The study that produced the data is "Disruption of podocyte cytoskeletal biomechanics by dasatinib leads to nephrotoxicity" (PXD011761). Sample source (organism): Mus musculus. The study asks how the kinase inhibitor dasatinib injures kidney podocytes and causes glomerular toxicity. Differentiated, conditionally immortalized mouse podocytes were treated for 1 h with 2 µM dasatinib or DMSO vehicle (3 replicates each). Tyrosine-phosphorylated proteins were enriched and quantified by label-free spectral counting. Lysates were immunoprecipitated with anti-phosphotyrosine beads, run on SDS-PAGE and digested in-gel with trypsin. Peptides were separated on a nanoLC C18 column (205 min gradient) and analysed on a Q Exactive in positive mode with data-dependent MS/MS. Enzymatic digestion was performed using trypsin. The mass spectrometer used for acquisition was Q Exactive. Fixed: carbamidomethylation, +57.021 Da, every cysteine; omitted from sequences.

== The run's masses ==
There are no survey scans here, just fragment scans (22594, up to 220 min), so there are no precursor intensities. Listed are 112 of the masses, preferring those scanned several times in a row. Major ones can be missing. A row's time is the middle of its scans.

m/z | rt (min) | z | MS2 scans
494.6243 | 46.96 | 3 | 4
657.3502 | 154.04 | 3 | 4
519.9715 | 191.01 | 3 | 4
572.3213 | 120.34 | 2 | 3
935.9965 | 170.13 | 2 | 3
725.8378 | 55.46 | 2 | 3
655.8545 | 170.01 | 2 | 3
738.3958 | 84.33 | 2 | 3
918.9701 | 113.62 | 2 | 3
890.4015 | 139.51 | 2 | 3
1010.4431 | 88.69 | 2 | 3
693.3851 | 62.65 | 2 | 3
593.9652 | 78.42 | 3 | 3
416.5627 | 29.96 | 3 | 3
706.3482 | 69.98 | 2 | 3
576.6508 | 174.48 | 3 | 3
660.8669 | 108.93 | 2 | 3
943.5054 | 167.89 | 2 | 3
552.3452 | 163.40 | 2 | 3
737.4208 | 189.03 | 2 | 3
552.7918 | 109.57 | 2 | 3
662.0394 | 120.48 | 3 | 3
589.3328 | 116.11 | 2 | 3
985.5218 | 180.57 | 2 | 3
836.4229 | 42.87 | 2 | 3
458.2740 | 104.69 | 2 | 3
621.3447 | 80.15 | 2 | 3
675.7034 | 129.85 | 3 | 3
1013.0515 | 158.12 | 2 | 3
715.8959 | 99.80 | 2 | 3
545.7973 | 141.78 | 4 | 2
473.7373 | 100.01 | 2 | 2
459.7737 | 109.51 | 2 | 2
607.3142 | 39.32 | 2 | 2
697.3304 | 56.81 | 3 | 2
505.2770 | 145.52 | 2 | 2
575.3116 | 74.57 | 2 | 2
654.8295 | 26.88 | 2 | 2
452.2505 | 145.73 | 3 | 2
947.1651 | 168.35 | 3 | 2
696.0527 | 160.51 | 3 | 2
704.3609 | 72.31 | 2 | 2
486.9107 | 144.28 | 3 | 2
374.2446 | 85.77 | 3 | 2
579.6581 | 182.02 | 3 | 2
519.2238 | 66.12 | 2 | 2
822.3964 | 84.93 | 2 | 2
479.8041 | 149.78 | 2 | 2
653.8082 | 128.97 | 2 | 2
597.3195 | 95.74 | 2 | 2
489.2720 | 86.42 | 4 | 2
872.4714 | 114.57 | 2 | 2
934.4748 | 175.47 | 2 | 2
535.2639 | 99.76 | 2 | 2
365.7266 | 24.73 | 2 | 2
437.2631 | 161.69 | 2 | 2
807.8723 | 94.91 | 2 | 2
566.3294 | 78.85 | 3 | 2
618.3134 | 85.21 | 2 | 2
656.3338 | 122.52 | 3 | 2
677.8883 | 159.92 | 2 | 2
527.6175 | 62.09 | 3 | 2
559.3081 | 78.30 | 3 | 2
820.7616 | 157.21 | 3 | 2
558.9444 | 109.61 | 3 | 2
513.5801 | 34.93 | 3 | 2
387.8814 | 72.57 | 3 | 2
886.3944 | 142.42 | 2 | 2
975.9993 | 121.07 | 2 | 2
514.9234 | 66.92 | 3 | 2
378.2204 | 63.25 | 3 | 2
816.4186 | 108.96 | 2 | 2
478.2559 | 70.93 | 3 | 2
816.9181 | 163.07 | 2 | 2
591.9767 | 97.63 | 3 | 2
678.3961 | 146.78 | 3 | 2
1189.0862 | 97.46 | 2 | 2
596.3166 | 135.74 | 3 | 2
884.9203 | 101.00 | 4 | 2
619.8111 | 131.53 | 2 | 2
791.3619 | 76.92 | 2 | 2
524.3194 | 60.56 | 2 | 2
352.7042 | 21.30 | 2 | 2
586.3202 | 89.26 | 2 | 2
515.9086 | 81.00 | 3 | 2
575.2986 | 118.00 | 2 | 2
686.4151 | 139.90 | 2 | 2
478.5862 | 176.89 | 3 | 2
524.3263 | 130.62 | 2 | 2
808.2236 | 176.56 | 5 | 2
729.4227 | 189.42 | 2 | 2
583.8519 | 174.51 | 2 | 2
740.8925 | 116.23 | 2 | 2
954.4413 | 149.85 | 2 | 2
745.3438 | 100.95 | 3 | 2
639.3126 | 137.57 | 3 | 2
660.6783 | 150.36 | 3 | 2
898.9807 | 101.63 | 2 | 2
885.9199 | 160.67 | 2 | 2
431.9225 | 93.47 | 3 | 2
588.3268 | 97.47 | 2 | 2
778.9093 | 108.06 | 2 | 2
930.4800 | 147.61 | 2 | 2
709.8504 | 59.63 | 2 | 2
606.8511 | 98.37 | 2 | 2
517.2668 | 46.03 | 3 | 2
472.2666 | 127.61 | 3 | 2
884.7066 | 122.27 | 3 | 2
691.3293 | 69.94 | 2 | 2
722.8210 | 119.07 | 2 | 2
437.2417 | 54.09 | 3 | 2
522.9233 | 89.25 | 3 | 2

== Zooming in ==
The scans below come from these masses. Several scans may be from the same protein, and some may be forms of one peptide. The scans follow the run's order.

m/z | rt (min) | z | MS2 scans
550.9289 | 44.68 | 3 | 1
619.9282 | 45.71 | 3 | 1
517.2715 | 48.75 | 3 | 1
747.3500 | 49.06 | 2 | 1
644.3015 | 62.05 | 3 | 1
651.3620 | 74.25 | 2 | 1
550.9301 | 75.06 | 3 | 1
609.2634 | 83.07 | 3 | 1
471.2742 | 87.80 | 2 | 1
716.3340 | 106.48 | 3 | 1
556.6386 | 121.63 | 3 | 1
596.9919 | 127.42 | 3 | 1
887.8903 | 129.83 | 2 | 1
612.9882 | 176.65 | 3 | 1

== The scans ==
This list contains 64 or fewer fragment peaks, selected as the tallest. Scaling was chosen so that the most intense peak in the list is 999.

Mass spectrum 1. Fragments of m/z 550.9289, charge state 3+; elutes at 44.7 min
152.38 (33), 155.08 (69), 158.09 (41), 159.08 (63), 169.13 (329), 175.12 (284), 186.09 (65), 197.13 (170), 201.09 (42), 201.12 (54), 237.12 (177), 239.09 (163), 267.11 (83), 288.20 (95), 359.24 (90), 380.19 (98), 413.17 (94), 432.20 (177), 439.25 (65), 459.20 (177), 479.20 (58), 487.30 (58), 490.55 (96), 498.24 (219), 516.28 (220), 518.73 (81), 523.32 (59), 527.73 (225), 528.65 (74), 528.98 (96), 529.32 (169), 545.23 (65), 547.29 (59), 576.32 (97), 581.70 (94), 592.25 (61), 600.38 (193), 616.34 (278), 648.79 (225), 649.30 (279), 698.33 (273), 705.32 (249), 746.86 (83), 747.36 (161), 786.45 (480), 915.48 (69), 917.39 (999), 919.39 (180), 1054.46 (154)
Interpreted peaks: y1 (175.12), y3 (432.20), y5 (705.32), y7 (917.39), y7(2+) (459.20), y8 (1054.46), y8(2+) (527.73), y9(2+) (592.25), y10(2+) (648.79), y11(2+) (698.33), y12(2+) (746.86), y12(3+) (498.24), b2 (159.08), y1-NH3 (158.09), y8-H2O(2+) (518.73), int GP (155.08), int PV-CO (169.13), int PV (197.13), int EH (267.11), int LEH (380.19), int PVLE (439.25), int PVLEH (576.32), y10(2+) isotope (649.30)
Match: TGPVLEHPDCLPCR (confident, 99%)
Probably co-isolated: GGAEGELQALR [z=2] - b3 (186.09), y2 (288.20), y3 (359.24), y4 (487.30), y5 (600.38), y7 (786.45), y8 (915.48)

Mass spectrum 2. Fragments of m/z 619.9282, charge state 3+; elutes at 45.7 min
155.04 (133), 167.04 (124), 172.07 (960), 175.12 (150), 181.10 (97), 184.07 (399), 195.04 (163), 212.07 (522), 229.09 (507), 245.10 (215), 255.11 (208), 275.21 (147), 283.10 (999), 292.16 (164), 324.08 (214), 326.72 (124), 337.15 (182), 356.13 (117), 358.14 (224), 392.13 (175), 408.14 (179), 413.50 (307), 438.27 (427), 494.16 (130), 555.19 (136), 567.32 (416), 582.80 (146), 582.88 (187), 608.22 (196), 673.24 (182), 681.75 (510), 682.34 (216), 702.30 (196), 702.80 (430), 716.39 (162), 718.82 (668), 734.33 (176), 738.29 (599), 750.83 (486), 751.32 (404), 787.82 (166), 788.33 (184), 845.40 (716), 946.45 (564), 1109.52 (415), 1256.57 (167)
Interpreted peaks: y2 (275.21), y3 (438.27), y4 (567.32), y5 (682.34), y6 (845.40), y7 (946.45), y8 (1109.52), y9 (1256.57), y10(2+) (702.30), y11(2+) (750.83), b2 (229.09), b3 (358.14), b2-NH3 (212.07), int PM(+15.99)M(+15.99) (392.13), int YDE (408.14), int PM(+15.99)M(+15.99)Y (555.19)
Match: NNEPM(+15.99)M(+15.99)YTYDEYKK (confident, 99%)

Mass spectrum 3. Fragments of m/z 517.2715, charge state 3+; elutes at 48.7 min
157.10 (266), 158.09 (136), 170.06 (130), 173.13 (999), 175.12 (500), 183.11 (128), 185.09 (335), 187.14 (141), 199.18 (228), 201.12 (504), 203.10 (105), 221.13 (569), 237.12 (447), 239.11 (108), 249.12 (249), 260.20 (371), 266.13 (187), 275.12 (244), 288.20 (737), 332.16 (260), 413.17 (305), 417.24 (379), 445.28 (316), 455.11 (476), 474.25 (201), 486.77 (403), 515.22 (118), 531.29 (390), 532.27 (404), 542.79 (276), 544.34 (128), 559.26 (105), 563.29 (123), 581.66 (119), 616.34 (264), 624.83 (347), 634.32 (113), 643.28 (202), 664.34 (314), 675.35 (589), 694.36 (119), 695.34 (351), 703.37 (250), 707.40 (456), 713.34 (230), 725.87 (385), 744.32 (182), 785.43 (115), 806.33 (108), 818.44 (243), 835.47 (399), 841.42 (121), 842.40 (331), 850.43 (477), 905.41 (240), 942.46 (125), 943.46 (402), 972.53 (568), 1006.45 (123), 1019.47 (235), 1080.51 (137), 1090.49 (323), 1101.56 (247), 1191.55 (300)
Interpreted peaks: y2 (260.20), y4 (445.28), y5 (544.34), y6 (707.40), y7 (835.47), y8 (972.53), y8(2+) (486.77), y9 (1101.56), y10(2+) (624.83), y11(2+) (675.35), y12(2+) (725.87), b2 (201.12), b8 (1006.45), y7-NH3 (818.44), y9-NH3(2+) (542.79), b2-H2O (183.11), a2 (173.13), int TFEH (515.22)
Match: VTTFEHQYVNAIK (confident, 99%)

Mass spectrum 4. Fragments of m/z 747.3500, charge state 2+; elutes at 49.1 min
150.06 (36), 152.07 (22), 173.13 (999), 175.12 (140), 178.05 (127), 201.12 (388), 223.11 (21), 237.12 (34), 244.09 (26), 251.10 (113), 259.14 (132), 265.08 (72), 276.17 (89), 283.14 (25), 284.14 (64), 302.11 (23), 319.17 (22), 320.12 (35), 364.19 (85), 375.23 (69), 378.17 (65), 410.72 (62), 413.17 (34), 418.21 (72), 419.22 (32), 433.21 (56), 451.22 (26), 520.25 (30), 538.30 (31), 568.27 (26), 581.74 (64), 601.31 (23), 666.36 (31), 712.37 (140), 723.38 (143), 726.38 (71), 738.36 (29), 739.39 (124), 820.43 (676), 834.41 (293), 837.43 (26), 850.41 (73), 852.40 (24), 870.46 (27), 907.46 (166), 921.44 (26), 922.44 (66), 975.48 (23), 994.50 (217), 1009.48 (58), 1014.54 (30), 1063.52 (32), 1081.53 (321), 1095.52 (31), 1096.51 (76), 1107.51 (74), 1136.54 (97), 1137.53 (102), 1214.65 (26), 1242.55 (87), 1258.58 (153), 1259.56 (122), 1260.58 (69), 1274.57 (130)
Interpreted peaks: y1 (175.12), y6 (820.43), y6(2+) (410.72), y7 (907.46), y8 (994.50), y9 (1081.53), y9-H2O (1063.52), y11-NH3 (1258.58), p-H2O(2+) (738.36)
Match: AFGHSSSLTYHMR (probable, 90%)

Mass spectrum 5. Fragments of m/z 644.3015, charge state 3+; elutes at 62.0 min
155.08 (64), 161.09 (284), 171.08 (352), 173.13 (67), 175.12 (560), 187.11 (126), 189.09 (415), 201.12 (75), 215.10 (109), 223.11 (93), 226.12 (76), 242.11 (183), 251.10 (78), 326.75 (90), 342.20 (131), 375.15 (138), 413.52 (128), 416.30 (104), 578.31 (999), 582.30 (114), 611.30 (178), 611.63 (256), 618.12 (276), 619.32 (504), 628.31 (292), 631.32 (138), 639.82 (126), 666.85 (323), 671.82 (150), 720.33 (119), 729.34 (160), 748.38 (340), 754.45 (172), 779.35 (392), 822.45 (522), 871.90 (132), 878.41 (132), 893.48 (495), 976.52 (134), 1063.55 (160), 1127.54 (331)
Interpreted peaks: y1 (175.12), y3 (416.30), y7 (822.45), y8 (893.48), y10 (1127.54), y12(2+) (628.31), y13(2+) (671.82), y14(2+) (729.34), y17(2+) (871.90), b2 (189.09), b4 (375.15), y9-CH4SO (976.52), y10-CH4SO (1063.55), y14-H2O(2+) (720.33), b2-H2O (171.08), b3-H2O (242.11), a2 (161.09), int DV-CO (187.11), int DV (215.10)
Match: STADVDSGASM(+15.99)AGYADLKR (confident, 99%)

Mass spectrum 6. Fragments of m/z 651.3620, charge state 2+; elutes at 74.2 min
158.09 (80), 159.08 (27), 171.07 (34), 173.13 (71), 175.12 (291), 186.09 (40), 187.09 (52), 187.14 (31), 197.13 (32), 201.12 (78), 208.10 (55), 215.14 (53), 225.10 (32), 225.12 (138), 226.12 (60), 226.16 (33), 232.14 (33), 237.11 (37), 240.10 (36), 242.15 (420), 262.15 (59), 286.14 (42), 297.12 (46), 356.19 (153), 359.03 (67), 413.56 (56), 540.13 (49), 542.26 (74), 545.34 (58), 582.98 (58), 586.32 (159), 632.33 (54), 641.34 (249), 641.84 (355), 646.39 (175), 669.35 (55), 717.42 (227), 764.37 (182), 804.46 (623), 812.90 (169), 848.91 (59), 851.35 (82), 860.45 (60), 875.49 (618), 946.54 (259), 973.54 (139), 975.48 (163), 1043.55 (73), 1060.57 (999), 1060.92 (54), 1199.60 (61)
Interpreted peaks: y1 (175.12), y2 (262.15), y5 (545.34), y6 (646.39), y7 (717.42), y8 (804.46), y9 (875.49), y11 (1060.57), b2 (242.15), b3 (356.19), y1-NH3 (158.09), y11-NH3 (1043.55), b2-NH3 (225.12), int AS (159.08), int NA (186.09)
Match: LQNAASATALVSR (confident, 99%)

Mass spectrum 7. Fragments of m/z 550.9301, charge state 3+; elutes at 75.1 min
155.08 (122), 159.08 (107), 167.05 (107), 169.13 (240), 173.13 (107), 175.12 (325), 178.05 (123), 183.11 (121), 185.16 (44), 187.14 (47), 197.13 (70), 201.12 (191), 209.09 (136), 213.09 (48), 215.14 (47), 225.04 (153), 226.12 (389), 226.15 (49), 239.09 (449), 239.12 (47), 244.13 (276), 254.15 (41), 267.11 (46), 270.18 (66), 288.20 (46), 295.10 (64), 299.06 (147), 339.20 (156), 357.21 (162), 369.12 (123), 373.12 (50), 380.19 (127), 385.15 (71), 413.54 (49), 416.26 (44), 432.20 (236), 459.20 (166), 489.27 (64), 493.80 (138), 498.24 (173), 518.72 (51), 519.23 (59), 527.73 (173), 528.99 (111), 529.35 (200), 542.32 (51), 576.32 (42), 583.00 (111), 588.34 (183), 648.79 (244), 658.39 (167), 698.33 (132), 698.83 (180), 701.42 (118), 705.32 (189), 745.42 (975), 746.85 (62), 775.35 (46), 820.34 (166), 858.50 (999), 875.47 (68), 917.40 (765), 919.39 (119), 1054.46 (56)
The same precursor as scan 1, but 30 min later. Shared peaks include scan 1's y7, y7(2+), y8, y8(2+), y10(2+), y11(2+), y12(2+) and y12(3+).
Interpreted peaks: y1 (175.12), y3 (432.20), y5 (705.32), y6 (820.34), y7 (917.40), y7(2+) (459.20), y8 (1054.46), y8(2+) (527.73), y10(2+) (648.79), y11(2+) (698.33), y12(2+) (746.85), y12(3+) (498.24), b2 (159.08), y8-H2O(2+) (518.72), int GPV (254.15), int PDC (373.12), int LEH (380.19), int PVLEH (576.32), y8-H2O(2+) isotope (519.23), y11(2+) isotope (698.83)
Match: TGPVLEHPDCLPCR (confident, 99%)

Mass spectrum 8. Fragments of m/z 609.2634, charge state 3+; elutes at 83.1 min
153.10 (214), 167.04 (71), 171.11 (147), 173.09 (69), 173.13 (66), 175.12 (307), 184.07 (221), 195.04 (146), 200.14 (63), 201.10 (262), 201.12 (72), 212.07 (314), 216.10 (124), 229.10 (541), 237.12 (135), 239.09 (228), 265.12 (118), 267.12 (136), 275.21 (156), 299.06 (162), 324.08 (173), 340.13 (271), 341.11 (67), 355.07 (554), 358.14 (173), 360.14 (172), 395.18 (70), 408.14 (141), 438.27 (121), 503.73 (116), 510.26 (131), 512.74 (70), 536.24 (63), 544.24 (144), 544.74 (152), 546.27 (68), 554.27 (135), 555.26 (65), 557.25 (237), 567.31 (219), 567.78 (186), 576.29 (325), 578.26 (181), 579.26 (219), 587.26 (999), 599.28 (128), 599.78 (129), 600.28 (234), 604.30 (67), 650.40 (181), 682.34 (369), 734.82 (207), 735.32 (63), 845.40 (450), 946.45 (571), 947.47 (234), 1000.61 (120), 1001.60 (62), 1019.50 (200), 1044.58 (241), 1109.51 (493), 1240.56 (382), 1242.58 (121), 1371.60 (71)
Against scan 2, this peptide measures about 31.99 Da lighter. Shared peaks include that scan's b3, y2, y3, y4, y5, y6, y7 and y8. Moved by the same mass, divided by the ion's charge: scan 2's y11(2+) to 734.82.
Interpreted peaks: y2 (275.21), y3 (438.27), y4 (567.31), y5 (682.34), y6 (845.40), y7 (946.45), y8 (1109.51), y8(2+) (555.26), y9 (1240.56), y10 (1371.60), y11(2+) (734.82), b3 (358.14), b2-NH3 (212.07), b3-NH3 (341.11), int PMM (360.14), int YDE (408.14), int DEYK (536.24)
Match: NNEPMMYTYDEYKK (confident, 99%)

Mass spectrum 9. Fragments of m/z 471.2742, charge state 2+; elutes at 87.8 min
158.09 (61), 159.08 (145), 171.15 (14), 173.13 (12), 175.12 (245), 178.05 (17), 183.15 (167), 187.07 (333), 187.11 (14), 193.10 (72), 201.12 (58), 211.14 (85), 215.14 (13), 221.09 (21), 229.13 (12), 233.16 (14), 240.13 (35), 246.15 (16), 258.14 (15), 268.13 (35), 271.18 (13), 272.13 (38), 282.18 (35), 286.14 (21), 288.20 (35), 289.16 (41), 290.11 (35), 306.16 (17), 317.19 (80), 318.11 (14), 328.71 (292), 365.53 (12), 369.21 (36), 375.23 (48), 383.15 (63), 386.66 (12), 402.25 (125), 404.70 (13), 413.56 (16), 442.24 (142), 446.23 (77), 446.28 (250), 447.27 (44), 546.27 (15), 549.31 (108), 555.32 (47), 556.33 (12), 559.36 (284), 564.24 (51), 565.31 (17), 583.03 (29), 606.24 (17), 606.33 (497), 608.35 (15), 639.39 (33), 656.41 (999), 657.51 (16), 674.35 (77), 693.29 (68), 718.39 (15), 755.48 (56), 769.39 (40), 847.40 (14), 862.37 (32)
Interpreted peaks: y1 (175.12), y2 (288.20), y3 (375.23), y5 (559.36), y6 (656.41), y6(2+) (328.71), y7 (755.48), b2 (187.07), b3 (286.14), y1-NH3 (158.09), y2-NH3 (271.18), y6-NH3 (639.39), b3-H2O (268.13), a2 (159.08), a3 (258.14), int SL-CO (173.13), int PL-CO (183.15), int SL (201.12), int PL (211.14), int PLA (282.18), int PLAS (369.21)
Match: GEVPLASLR (confident, 99%)

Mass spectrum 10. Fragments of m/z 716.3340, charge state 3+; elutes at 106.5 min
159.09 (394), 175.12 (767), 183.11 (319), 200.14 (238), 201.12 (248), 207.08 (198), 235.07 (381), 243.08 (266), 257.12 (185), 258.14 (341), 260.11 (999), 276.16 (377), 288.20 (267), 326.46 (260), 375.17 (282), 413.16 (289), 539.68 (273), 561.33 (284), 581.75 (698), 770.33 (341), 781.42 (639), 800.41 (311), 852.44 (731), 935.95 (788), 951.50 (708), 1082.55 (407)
Interpreted peaks: y2 (276.16), y5 (561.33), y7 (781.42), y8 (852.44), y9 (951.50), y10 (1082.55), b2 (260.11), y2-H2O (258.14), y16-NH3(2+) (935.95), b2-NH3 (243.08), int QQ (257.12)
Match: MQQYTEHFMVAGYTAIEK (probable, 90%)

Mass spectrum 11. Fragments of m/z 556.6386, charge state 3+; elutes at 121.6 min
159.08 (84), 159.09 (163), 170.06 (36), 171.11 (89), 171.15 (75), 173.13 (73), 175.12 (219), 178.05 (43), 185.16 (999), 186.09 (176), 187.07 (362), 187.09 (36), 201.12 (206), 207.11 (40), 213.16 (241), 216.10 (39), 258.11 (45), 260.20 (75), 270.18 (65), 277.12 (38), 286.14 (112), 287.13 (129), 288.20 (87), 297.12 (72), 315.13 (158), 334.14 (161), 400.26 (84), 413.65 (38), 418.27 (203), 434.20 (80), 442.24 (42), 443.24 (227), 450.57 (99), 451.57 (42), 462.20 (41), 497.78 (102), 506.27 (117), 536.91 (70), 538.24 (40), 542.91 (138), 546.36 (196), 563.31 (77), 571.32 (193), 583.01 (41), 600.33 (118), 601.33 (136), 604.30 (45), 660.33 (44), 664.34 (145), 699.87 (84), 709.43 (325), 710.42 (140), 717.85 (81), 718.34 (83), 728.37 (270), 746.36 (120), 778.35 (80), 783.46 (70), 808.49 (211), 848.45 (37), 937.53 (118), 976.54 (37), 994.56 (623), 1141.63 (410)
Interpreted peaks: y2 (260.20), y4 (418.27), y5 (546.36), y6 (709.43), y7 (808.49), y8 (937.53), y9 (994.56), y9(2+) (497.78), y10 (1141.63), y10(2+) (571.32), y12(2+) (664.34), y13(2+) (699.87), y14(2+) (728.37), b2 (213.16), b3 (270.18), y4-H2O (400.26), y4-NH3(2+) (201.12), y9-H2O (976.54), a2 (185.16), int GT (159.08), int IG (171.11), int GAG (186.09), int GE (187.07), int AGE (258.11), int EF (277.12), int GEV (286.14), int GAGE (315.13), int GEF (334.14)
Match: VIGAGEFGEVYKGTLK (confident, 99%)

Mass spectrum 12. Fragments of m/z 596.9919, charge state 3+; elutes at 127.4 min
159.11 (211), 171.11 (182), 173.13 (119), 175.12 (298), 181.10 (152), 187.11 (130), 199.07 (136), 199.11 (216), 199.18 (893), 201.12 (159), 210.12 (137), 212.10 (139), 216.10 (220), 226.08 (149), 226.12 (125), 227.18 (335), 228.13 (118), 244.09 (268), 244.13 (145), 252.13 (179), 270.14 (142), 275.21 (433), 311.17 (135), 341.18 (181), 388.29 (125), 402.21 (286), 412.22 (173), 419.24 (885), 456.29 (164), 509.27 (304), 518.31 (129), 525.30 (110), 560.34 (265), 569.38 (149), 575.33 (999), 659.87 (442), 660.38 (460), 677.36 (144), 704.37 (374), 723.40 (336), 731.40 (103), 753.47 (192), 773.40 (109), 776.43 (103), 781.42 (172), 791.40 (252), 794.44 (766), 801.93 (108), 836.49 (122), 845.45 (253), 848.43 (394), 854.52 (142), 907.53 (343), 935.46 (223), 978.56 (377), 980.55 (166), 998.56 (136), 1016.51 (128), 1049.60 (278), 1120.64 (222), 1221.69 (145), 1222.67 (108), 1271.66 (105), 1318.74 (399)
Interpreted peaks: y1 (175.12), y3 (419.24), y3(2+) (210.12), y4 (518.31), y5 (575.33), y6 (704.37), y7 (791.40), y8 (848.43), y9 (935.46), y15(2+) (801.93), y16(2+) (845.45), b2 (187.11), b4 (456.29), b5 (569.38), b7 (753.47), b8 (854.52), b10 (998.56), b13 (1271.66), y3-NH3 (402.21), y7-H2O (773.40), b8-H2O (836.49), b10-H2O (980.55), b14-NH3(2+) (677.36), a2 (159.11)
Match: VSIRLPSTSGSEGVPFR (confident, 99%)

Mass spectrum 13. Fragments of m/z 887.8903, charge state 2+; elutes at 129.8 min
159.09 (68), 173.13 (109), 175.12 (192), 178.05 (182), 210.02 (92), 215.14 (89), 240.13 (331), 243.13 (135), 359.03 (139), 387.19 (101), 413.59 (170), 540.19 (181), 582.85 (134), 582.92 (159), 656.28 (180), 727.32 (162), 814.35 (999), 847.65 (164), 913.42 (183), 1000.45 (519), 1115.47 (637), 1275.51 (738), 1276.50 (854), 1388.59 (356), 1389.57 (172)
Interpreted peaks: y1 (175.12), y5 (656.28), y6 (727.32), y7 (814.35), y8 (913.42), y9 (1000.45), y10 (1115.47), y11 (1275.51), y12 (1388.59), b4 (387.19), b3-H2O (240.13), int LE-CO (215.14), int LE (243.13), y11 isotope (1276.50)
Match: GSLELCDSVSASSFCR (confident, 99%)

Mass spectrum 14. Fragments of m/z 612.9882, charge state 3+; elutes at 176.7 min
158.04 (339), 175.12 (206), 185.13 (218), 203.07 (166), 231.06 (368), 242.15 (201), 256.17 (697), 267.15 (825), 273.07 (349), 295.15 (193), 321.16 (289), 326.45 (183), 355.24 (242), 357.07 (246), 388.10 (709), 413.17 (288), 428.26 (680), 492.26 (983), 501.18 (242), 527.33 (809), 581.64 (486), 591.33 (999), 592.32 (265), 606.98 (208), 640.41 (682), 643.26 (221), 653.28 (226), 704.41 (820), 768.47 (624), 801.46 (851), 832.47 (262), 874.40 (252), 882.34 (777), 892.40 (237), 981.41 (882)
Interpreted peaks: y1 (175.12), y4 (492.26), y5 (591.33), y6 (704.41), y7 (832.47), b8 (892.40), y4-CH4SO (428.26), y5-CH4SO (527.33), y6-CH4SO (640.41), y7-CH4SO (768.47), b4-NH3 (413.17), b8-H2O (874.40), p-H2O(3+) (606.98), int LQL (355.24)
Match: EKDGEFSVLQLVGM(+15.99)LR (probable, 90%)

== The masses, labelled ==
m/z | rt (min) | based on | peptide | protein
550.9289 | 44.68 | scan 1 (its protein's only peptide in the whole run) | TGPVLEHPDCLPCR | Met (rests on one peptide)
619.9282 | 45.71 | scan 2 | NNEPM(+15.99)M(+15.99)YTYDEYKK | Col8a1
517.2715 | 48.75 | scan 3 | VTTFEHQYVNAIK | Gna11
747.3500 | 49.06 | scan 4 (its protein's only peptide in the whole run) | AFGHSSSLTYHMR | Zfp37 (rests on one peptide)
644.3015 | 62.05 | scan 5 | STADVDSGASM(+15.99)AGYADLKR | Ccdc126
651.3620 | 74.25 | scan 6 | LQNAASATALVSR | Gatad2a
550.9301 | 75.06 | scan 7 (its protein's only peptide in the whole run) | TGPVLEHPDCLPCR | Met (rests on one peptide)
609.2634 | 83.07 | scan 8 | NNEPMMYTYDEYKK | Col8a1
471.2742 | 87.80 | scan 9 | GEVPLASLR | Col8a1
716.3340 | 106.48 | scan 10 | MQQYTEHFMVAGYTAIEK | Epha2
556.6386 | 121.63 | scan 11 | VIGAGEFGEVYKGTLK | Epha2
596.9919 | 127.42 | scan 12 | VSIRLPSTSGSEGVPFR | Epha2
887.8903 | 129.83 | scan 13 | GSLELCDSVSASSFCR | Imp3
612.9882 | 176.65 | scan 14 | EKDGEFSVLQLVGM(+15.99)LR | Epha2

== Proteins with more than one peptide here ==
- Scans 2, 8 and 9: 2 peptides of Collagen alpha-1(VIII) chain (Col8a1, Q00780). These scans cover residues 110-118 and 681-694 of its 744 residues.
- Scans 10, 11, 12 and 14: 4 peptides of Ephrin type-A receptor 2 (Epha2, Q03145). These scans cover residues 619-634, 707-722, 892-908 and 919-936 of its 977 residues.